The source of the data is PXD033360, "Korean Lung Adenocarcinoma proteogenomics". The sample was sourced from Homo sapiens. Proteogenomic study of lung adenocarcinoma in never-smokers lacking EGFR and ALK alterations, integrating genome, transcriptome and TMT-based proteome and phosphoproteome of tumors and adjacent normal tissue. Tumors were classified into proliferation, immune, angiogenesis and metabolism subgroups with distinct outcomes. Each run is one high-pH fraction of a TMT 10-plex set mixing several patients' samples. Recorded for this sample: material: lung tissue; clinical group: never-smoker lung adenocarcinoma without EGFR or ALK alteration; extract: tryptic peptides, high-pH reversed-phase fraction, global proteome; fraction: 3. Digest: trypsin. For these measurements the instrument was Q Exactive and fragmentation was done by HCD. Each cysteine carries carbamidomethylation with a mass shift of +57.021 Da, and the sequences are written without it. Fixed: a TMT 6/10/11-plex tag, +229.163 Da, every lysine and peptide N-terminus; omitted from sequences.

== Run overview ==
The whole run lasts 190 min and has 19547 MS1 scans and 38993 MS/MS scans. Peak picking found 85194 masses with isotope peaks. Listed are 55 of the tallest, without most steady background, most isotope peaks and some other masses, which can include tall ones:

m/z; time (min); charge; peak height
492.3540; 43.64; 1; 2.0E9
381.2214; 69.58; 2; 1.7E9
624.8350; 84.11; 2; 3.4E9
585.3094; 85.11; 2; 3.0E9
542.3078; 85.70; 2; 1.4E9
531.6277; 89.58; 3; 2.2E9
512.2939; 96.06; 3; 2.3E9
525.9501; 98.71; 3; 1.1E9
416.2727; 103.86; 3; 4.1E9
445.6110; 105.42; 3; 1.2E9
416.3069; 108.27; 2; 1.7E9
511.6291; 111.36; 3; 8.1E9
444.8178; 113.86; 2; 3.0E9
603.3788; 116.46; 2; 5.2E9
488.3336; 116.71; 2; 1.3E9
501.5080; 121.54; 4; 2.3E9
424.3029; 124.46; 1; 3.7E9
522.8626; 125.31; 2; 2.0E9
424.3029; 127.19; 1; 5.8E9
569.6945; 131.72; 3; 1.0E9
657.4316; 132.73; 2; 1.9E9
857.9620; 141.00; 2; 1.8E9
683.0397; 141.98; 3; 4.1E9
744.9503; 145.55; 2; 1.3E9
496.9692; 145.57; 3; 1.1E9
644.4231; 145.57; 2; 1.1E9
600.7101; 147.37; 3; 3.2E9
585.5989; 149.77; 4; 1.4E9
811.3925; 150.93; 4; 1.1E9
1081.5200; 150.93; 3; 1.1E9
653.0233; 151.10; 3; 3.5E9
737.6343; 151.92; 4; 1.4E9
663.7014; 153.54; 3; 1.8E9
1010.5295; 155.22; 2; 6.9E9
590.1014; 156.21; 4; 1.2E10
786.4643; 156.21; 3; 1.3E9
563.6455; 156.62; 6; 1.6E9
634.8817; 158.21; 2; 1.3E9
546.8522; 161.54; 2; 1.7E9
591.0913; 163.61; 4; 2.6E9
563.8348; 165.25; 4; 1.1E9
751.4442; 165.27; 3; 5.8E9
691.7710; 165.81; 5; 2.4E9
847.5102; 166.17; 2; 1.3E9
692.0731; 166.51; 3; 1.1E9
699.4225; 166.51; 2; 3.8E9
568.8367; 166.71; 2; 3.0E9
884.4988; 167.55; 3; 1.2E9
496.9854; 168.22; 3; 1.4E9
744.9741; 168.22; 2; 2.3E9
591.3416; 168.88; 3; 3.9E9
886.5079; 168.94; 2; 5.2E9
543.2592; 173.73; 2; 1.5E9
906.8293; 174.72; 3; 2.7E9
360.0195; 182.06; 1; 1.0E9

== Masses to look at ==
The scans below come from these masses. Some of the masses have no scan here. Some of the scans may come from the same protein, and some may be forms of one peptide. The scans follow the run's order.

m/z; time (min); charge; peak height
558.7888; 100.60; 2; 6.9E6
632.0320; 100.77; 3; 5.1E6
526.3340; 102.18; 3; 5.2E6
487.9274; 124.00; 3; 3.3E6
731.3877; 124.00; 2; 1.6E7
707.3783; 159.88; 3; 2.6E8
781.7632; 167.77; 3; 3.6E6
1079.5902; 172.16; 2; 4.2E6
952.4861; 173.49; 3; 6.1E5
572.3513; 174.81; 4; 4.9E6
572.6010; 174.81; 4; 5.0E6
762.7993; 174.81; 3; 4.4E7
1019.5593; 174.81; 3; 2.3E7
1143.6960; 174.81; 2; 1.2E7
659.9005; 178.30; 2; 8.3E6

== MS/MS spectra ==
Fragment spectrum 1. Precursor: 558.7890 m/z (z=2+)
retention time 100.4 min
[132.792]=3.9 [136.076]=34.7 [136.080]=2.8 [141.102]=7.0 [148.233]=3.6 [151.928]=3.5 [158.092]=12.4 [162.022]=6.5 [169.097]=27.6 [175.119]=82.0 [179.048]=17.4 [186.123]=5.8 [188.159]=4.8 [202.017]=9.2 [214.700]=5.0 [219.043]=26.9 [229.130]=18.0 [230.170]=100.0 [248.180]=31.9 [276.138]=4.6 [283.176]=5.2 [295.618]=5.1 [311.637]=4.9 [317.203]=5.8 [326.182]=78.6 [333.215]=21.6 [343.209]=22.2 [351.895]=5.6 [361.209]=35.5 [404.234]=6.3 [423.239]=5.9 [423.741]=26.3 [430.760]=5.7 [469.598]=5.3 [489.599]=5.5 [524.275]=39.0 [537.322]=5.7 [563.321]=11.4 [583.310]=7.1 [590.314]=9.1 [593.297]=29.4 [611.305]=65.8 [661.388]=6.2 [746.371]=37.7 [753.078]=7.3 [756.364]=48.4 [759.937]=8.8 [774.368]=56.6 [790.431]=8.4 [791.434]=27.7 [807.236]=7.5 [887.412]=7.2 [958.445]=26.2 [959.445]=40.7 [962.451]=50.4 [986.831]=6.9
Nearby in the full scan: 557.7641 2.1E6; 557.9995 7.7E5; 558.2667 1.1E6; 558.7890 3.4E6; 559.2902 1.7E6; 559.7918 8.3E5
Best candidate: MYSYPAR
Estimated confidence: 0.95
Source protein: Heterogeneous nuclear ribonucleoproteins C1/C2 (HNRNPC, P07910)
Peak labels:
230.170,tag ion
175.119,y1
326.182,y3-NH3
611.305,b3
774.368,b4
756.364,y6
524.275,b2
746.371,a4
361.209,b1
136.076,imm Y
593.297,y5
169.097,internal PA
343.209,y3
333.215,a1
229.130,y2-NH3
158.092,y1-NH3
583.310,a3
141.102,internal PA-CO

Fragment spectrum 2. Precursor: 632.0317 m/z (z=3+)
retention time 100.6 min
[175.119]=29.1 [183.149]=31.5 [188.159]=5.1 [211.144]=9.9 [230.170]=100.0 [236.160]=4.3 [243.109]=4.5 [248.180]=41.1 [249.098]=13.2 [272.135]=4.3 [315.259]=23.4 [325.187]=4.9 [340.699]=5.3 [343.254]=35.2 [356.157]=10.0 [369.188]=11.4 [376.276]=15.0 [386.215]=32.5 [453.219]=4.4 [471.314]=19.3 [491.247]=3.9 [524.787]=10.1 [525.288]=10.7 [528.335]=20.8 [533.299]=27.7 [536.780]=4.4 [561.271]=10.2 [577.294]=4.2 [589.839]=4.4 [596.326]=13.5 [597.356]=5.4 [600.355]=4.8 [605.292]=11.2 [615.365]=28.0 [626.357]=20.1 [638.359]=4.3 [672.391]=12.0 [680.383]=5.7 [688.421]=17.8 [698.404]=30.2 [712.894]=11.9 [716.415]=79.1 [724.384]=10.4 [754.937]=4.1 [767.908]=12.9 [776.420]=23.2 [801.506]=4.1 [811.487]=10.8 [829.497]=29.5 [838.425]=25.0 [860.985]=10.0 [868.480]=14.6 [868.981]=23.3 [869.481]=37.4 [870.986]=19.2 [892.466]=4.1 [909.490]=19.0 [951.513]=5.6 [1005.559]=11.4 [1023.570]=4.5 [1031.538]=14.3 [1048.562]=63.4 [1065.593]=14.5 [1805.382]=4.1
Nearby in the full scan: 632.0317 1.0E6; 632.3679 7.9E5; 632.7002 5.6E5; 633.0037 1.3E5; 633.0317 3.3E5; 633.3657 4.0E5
Best candidate: IQGSTIPINQARPNR
Estimated confidence: 0.99
Source protein: Cytosolic 10-formyltetrahydrofolate dehydrogenase (ALDH1L1, O75891) (or a close relative)
Peak labels:
230.170,tag ion
716.415,b5
1048.562,y9-NH3
343.254,b1
386.215,y3
183.149,internal IP-CO
698.404,b5-H2O
829.497,b6
175.119,y1
615.365,b4
533.299,y9++
838.425,y7-NH3
315.259,a1
776.420,y14++
528.335,b3
626.357,parent-NH3+++
471.314,b2
688.421,a5
1065.593,y9
596.326,y5-NH3
767.908,y14-NH3++
369.188,y3-NH3
811.487,b6-H2O
525.288,y4-NH3
724.384,y6-NH3
524.787,y9-NH3++
211.144,internal IP
680.383,internal PINQAR
951.513,y8-NH3
597.356,b4-H2O
325.187,internal PIN
243.109,internal NQ
589.839,y10++
272.135,y2-NH3
754.937,b12++
801.506,a6

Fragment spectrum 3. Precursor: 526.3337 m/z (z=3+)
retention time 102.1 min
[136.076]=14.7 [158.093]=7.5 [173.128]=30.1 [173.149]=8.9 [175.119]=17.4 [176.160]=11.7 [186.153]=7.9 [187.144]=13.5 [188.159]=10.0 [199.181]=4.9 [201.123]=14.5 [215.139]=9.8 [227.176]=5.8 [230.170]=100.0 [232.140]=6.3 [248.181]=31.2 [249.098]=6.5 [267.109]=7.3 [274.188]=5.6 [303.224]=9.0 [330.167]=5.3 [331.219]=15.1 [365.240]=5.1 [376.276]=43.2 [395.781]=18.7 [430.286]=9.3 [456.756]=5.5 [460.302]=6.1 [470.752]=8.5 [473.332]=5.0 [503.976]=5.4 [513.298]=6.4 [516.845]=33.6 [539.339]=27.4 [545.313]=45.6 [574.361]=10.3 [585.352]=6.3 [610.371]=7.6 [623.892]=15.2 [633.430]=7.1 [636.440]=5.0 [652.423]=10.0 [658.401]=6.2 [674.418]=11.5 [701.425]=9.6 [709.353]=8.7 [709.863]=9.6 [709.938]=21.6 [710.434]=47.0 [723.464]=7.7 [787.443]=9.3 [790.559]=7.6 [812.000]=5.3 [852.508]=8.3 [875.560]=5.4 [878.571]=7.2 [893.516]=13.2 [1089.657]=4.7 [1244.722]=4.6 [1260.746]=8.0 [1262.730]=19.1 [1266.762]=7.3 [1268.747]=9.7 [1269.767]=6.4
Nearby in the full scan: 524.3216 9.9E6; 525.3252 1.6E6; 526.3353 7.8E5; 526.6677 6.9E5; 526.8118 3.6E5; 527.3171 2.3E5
Best candidate: TVDIEGKK
Estimated confidence: 0.99
Source protein: Ras-related protein Rab-13 (RAB13, P51153)
Peak labels:
230.170,tag ion
545.313,b3
376.276,y1
516.845,y5++
395.781,y3++
623.892,y7++
331.219,b1
574.361,y6++
787.443,b5
430.286,b2
303.224,a1
790.559,y3
658.401,b4
460.302,y4++

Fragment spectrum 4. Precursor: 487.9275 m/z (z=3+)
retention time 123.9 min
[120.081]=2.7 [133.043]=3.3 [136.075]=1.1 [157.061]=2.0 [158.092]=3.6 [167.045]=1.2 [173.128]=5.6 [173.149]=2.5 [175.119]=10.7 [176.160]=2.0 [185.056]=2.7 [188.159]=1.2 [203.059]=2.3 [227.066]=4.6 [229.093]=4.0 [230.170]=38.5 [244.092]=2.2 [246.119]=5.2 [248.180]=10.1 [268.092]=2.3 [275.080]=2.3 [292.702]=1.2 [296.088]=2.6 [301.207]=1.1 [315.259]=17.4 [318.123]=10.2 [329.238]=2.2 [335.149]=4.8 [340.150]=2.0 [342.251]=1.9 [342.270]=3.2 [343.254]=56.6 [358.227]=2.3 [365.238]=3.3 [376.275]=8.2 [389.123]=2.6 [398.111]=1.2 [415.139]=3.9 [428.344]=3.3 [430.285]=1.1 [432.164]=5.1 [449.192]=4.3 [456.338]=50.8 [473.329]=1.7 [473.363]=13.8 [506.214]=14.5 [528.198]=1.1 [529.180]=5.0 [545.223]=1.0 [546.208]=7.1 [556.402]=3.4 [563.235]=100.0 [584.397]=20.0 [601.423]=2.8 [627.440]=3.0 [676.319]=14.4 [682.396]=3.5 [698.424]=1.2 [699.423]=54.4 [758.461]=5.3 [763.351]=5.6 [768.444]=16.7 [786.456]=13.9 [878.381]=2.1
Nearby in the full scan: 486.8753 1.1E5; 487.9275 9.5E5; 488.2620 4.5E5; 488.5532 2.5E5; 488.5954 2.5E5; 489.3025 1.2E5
Best candidate: ILQDSLGGNCR
Estimated confidence: 0.99
Source protein: Kinesin-1 heavy chain (KIF5B, P33176) (or a close relative)
Peak labels:
563.235,y5
343.254,b1
699.423,b4
456.338,b2
230.170,tag ion
584.397,b3
315.259,a1
768.444,b5-H2O
506.214,y4
676.319,y6
786.456,b5
175.119,y1
318.123,y2-NH3
546.208,y5-NH3
763.351,y7
758.461,a5
432.164,y3-NH3
335.149,y2
449.192,y3
229.093,internal GGN
158.092,y1-NH3
682.396,b4-NH3
556.402,a3
428.344,a2
133.043,imm C(cam)
389.123,internal GGNC
275.080,internal NC
244.092,internal QD
878.381,y8

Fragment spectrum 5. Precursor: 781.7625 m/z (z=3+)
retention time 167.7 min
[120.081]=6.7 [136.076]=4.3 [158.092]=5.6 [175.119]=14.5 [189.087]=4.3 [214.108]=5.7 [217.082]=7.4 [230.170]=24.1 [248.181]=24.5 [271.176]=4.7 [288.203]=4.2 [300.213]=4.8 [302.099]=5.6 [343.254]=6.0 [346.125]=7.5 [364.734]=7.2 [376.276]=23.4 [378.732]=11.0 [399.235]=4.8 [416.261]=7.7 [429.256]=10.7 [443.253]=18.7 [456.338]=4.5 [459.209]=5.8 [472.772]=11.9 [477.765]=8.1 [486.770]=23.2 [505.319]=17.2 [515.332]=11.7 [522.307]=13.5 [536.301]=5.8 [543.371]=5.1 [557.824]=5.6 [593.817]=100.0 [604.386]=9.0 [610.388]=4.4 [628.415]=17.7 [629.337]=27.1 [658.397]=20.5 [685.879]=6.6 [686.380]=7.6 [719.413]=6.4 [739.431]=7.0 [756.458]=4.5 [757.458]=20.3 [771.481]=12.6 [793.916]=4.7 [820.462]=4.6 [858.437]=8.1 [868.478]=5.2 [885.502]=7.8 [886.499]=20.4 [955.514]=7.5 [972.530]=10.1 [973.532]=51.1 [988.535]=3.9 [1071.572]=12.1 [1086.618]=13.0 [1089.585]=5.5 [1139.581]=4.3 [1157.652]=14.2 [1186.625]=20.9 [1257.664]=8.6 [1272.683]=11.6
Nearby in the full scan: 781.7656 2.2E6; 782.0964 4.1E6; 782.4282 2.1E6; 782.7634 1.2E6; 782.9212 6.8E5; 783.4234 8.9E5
Best candidate: RQLEESVDALSEELVQLR
Estimated confidence: 0.99
Source protein: Kinesin-1 heavy chain (KIF5B, P33176)
Peak labels:
593.817,b8++
973.532,y8
629.337,b9++
230.170,tag ion
486.770,b6++
1186.625,b8
886.499,y7
757.458,y6
443.253,b5++
628.415,y5
175.119,y1
1157.652,y10
1086.618,y9
515.332,y4
1272.683,y11
378.732,b4++
972.530,b6
1257.664,b9
477.765,b6-H2O++
858.437,b13++
885.502,b5
416.261,y3
686.380,y12++
955.514,b6-NH3
346.125,internal EES
217.082,internal ES
739.431,b4-NH3
685.879,b10++
459.209,internal LEES
536.301,b7++
158.092,y1-NH3
868.478,b5-NH3
399.235,y3-NH3
793.916,b12++
271.176,y2-NH3
756.458,b4
610.388,b3-NH3
189.087,internal ES-CO
288.203,y2

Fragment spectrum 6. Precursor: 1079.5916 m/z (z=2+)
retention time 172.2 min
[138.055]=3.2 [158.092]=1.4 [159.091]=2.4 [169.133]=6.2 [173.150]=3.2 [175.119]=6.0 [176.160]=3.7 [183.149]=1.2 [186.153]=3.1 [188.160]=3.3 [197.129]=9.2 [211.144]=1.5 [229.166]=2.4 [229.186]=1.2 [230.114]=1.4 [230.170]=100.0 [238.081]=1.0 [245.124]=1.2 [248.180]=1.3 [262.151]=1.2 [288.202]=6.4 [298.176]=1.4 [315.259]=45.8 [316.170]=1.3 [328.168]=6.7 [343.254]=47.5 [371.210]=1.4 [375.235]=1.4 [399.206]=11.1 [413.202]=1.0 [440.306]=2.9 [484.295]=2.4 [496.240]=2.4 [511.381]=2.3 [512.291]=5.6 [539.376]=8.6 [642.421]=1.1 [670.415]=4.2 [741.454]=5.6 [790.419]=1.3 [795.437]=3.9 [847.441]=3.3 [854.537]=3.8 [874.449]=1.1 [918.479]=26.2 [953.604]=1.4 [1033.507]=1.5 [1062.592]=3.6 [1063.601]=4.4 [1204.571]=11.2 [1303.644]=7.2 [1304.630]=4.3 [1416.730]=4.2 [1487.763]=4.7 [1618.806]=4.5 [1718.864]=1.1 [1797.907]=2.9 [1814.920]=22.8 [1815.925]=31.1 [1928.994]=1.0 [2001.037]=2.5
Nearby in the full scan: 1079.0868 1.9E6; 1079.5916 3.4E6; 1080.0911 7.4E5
Best candidate: IPVMALVGNDAGWTQISR isolated at M+1
Estimated confidence: 0.99
Source protein: 2-hydroxyacyl-CoA lyase 2 (ILVBL, A1L0T0)
Peak labels:
230.170,tag ion
343.254,b1
315.259,a1
1815.925,y17 iso1
918.479,y8
1814.920,y17
1204.571,y11
399.206,internal PVMA
197.129,internal PV
539.376,b3
1303.644,y12
328.168,internal PVM
169.133,internal PV-CO
175.119,y1
741.454,b5
512.291,internal PVMAL
1487.763,y14
1618.806,y15
1416.730,y13
670.415,b4
854.537,b6
847.441,y7
1797.907,y17-NH3
440.306,b2
159.091,imm W
511.381,a3
1033.507,y9
230.114,internal TQ
375.235,y3
953.604,b7
158.092,y1-NH3
316.170,internal MAL
790.419,y6
262.151,y2
245.124,y2-NH3
642.421,a4

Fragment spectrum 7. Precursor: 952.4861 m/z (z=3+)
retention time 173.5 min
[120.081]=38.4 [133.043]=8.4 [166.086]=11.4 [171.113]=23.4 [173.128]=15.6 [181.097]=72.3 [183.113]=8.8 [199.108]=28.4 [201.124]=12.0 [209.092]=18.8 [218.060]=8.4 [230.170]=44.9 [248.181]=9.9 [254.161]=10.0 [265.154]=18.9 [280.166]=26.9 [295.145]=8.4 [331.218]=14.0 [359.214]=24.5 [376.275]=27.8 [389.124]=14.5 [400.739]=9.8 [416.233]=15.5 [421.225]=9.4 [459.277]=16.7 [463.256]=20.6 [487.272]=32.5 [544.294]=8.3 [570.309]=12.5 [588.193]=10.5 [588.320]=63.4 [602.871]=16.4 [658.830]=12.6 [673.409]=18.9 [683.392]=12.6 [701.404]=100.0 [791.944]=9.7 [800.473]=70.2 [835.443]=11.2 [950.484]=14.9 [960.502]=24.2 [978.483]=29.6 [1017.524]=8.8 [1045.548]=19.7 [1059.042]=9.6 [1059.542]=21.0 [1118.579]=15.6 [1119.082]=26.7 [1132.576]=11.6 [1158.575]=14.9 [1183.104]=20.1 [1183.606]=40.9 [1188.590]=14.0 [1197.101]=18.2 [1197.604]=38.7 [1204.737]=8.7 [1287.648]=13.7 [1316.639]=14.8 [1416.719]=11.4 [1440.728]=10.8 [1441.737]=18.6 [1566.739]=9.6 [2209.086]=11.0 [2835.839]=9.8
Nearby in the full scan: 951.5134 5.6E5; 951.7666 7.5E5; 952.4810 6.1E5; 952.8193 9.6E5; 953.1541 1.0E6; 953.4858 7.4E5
Best candidate: EGATLVCGGNQVPRPGFFFEPTVF
Estimated confidence: 0.99
Source protein: Cytosolic 10-formyltetrahydrofolate dehydrogenase (ALDH1L1, O75891)
Peak labels:
701.404,b5
181.097,internal PT-H2O
800.473,b6
588.320,b4
230.170,tag ion
1197.604,b20++ iso1
120.081,imm F
487.272,b3
199.108,internal PT
359.214,b1
960.502,b7
171.113,internal PT-CO
1059.542,b18++ iso1
463.256,y4
265.154,y2
673.409,a5
1441.737,y12 iso1
1197.101,b20++
459.277,a3
173.128,internal TV-CO
416.233,b2
1316.639,b11
389.124,internal CGGN
1188.590,b10
331.218,a1
1287.648,b22-NH3++
683.392,b5-H2O
570.309,b4-H2O
201.124,internal TV
1132.576,b19++
166.086,y1
1440.728,y12
254.161,internal PR
1059.042,b18++
1017.524,b8
183.113,internal TV-H2O
133.043,imm C(cam)
218.060,internal CG
295.145,internal FF

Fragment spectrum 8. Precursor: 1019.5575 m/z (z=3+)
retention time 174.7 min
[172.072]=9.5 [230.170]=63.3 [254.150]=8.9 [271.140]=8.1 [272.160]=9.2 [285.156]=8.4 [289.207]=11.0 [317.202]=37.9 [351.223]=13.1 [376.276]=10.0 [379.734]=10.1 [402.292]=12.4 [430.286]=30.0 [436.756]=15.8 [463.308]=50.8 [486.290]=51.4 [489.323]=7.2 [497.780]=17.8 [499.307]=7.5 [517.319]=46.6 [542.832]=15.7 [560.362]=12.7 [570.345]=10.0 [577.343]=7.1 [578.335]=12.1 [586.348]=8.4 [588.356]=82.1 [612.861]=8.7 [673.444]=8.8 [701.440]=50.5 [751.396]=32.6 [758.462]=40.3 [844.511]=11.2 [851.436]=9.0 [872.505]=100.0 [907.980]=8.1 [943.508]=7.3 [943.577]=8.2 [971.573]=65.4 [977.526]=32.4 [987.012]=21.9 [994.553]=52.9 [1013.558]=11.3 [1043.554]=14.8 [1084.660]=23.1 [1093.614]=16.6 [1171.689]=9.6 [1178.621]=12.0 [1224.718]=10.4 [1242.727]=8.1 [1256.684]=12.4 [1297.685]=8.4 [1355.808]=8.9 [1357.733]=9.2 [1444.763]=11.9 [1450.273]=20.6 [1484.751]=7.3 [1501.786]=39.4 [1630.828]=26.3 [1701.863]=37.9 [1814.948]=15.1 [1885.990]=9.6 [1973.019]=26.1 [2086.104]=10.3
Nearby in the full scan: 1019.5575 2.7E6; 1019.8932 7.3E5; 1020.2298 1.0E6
Best candidate: SLSALGNVISALAEGSTYVPYRDSK
Estimated confidence: 0.99
Source protein: Kinesin-1 heavy chain (KIF5B, P33176)
Peak labels:
872.505,b7
588.356,b4
971.573,b8
230.170,tag ion
994.553,y6
463.308,y2
701.440,b5
517.319,b3
758.462,b6
1501.786,y11
317.202,b1
1701.863,y13
751.396,y11++
977.526,y6-NH3
430.286,b2
1630.828,y12
1973.019,y16
1084.660,b9
987.012,y16++
497.780,y6++
1093.614,y7
1814.948,y14
1043.554,y17++
560.362,a4
1256.684,y8
402.292,a2
578.335,y3
1178.621,y20++
1444.763,y10
1013.558,parent-H2O+++
844.511,a7
289.207,a1
1224.718,b11-H2O
2086.104,y17
376.276,y1
570.345,b4-H2O
1171.689,b10
1885.990,y15
172.072,internal GN
272.160,internal LSA
1357.733,y9
851.436,y13++
1355.808,b12
254.150,internal LSA-H2O
673.444,a5
285.156,internal LGN
1297.685,b23++
943.577,a8
907.980,y14++
271.140,internal GNV
1242.727,b11
499.307,b3-H2O
1484.751,y11-NH3
489.323,a3

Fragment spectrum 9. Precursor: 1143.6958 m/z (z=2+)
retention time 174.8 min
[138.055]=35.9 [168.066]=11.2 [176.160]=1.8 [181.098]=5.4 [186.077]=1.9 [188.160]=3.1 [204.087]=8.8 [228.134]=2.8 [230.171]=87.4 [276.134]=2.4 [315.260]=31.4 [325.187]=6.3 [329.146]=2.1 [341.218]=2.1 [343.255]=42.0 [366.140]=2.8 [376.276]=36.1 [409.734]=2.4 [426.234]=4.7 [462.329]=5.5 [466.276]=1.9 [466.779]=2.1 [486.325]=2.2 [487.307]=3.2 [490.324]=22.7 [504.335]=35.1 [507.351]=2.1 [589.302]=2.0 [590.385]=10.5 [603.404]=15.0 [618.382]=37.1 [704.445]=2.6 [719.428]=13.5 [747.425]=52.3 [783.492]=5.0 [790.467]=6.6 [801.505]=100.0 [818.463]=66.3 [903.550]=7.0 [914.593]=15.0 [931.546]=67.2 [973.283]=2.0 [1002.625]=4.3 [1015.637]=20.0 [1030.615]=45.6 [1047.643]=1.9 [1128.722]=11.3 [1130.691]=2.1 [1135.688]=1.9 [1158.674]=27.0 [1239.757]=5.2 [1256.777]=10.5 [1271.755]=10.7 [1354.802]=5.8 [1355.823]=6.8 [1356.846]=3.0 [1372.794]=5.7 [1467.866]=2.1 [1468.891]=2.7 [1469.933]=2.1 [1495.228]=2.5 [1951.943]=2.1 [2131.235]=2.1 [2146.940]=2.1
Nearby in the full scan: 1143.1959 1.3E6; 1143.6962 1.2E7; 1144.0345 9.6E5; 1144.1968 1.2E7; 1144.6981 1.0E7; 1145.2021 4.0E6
Best candidate: IFQEALVQITLPTVQK
Estimated confidence: 0.99
Source protein: Protein Niban 1 (NIBAN1, Q9BZQ8)
Peak labels:
801.505,y5
230.171,tag ion
931.546,b6
818.463,b5
747.425,b4
1030.615,b7
343.255,b1
618.382,b3
376.276,y1
504.335,y2
315.260,a1
1158.674,b8
490.324,b2
1015.637,y7
914.593,y6
603.404,y3
719.428,a4
1128.722,y8
1271.755,b9
590.385,a3
1256.777,y9
903.550,a6
790.467,a5
1354.802,b10-H2O
1372.794,b10
462.329,a2
1239.757,y9-NH3
783.492,y5-H2O
426.234,internal PTVQ
1002.625,a7
487.307,y2-NH3
228.134,internal VQ
704.445,y4
276.134,internal FQ
486.325,y2-H2O
341.218,internal LVQ
329.146,internal QEA

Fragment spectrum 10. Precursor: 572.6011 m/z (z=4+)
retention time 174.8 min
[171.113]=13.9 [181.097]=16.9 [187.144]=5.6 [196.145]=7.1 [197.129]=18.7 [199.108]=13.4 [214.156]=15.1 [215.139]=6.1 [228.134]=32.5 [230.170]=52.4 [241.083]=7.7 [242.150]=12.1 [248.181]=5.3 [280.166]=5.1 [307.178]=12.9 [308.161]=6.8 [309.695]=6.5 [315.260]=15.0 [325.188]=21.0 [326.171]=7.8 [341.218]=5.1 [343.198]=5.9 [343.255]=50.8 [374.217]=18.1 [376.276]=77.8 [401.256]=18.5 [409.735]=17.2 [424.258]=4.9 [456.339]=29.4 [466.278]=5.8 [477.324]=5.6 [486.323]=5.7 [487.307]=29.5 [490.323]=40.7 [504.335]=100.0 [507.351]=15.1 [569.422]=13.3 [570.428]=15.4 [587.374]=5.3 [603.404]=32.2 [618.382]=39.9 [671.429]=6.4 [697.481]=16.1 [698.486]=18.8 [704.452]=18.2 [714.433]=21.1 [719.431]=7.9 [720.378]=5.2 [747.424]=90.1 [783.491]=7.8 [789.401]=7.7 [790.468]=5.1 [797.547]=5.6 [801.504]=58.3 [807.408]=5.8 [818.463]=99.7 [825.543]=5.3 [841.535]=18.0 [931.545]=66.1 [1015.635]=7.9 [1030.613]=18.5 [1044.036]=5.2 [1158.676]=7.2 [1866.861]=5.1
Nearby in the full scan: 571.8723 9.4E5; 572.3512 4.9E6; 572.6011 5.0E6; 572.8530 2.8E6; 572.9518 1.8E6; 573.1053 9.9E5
Best candidate: IFQEALVQITLPTVQK isolated at M+1
Estimated confidence: 0.99
Source protein: Protein Niban 1 (NIBAN1, Q9BZQ8)
Peak labels:
504.335,y2
818.463,b5
747.424,b4
376.276,y1
931.545,b6
801.504,y5
230.170,tag ion
343.255,b1
490.323,b2
618.382,b3
228.134,internal VQ
603.404,y3
487.307,y2-NH3
325.188,internal QIT-H2O
197.129,internal IT-H2O
401.256,y5++
1030.613,b7
704.452,y4
181.097,internal PT-H2O
214.156,internal QI-CO
315.260,a1
171.113,internal PT-CO
199.108,internal PT
242.150,internal QI
1015.635,y7
719.431,a4
783.491,y5-H2O
1158.676,b8
215.139,internal IT
343.198,internal QIT
486.323,y2-H2O
187.144,internal IT-CO
790.468,a5
341.218,internal LVQ

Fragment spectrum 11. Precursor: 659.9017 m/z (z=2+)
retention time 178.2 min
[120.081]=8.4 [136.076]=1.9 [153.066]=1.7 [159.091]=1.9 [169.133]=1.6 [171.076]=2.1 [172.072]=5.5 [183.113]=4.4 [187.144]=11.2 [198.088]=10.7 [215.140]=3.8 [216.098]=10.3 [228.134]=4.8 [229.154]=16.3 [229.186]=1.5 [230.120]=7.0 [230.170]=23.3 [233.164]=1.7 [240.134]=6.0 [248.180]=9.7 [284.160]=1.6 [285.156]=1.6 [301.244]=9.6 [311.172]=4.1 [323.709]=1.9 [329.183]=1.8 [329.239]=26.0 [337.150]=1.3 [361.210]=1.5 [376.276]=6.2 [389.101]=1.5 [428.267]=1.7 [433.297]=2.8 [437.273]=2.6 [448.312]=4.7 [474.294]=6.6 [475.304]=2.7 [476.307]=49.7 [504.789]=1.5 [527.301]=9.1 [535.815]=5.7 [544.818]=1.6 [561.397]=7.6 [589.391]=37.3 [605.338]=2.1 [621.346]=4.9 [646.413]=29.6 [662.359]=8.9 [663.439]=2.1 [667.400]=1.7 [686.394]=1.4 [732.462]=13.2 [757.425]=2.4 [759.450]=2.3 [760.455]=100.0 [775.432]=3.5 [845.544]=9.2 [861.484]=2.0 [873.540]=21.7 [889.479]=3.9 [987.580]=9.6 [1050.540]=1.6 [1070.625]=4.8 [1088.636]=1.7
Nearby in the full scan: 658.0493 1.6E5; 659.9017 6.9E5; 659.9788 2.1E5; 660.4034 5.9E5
Best candidate: VFIGNLNTLV
Estimated confidence: 0.99
Source protein: Heterogeneous nuclear ribonucleoproteins C1/C2 (HNRNPC, P07910) (or a close relative)
Peak labels:
760.455,b5
476.307,b2
589.391,b3
646.413,b4
329.239,b1
230.170,tag ion
873.540,b6
732.462,a5
187.144,internal TL-CO
198.088,internal NT-H2O
216.098,internal NT
301.244,a1
987.580,b7
845.544,a6
120.081,imm F
561.397,a3
172.072,internal GN
1070.625,b8-H2O
228.134,internal NL
448.312,a2
311.172,internal LNT-H2O
215.140,internal TL
329.183,internal LNT
1088.636,b8
285.156,internal IGN

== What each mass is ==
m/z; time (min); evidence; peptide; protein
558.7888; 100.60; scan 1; MYSYPAR; HNRNPC
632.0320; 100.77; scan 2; IQGSTIPINQARPNR; ALDH1L1 (or a close relative)
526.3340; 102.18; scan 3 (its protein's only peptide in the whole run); TVDIEGKK; RAB13 (rests on one peptide)
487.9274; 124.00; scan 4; ILQDSLGGNCR; KIF5B (or a close relative)
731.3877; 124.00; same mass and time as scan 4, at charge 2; ILQDSLGGNCR; KIF5B (or a close relative)
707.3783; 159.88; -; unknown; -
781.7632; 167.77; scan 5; RQLEESVDALSEELVQLR; KIF5B
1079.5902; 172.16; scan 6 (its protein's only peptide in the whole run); IPVMALVGNDAGWTQISR isolated at M+1; ILVBL (rests on one peptide)
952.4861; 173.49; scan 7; EGATLVCGGNQVPRPGFFFEPTVF; ALDH1L1
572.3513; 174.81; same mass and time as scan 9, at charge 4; IFQEALVQITLPTVQK; NIBAN1
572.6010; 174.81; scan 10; IFQEALVQITLPTVQK isolated at M+1; NIBAN1
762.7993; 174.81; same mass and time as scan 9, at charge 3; IFQEALVQITLPTVQK; NIBAN1
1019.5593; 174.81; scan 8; SLSALGNVISALAEGSTYVPYRDSK; KIF5B
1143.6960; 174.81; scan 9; IFQEALVQITLPTVQK; NIBAN1
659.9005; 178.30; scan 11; VFIGNLNTLV; HNRNPC (or a close relative)

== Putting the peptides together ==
- Scans 1 and 11: 2 peptides of Heterogeneous nuclear ribonucleoproteins C1/C2 (HNRNPC, P07910). These scans cover residues 18-27 and 136-142 of its 306 residues. 1 of the peptides could also come from a close relative.
- Scans 2 and 7: 2 peptides of Cytosolic 10-formyltetrahydrofolate dehydrogenase (ALDH1L1, O75891). These scans cover residues 540-554 and 768-791 of its 902 residues. 1 of the peptides could also come from a close relative.
- Scans 4, 5 and 8: 3 peptides of Kinesin-1 heavy chain (KIF5B, P33176). These scans cover residues 257-281, 285-295 and 658-675 of its 963 residues. 1 of the peptides could also come from a close relative.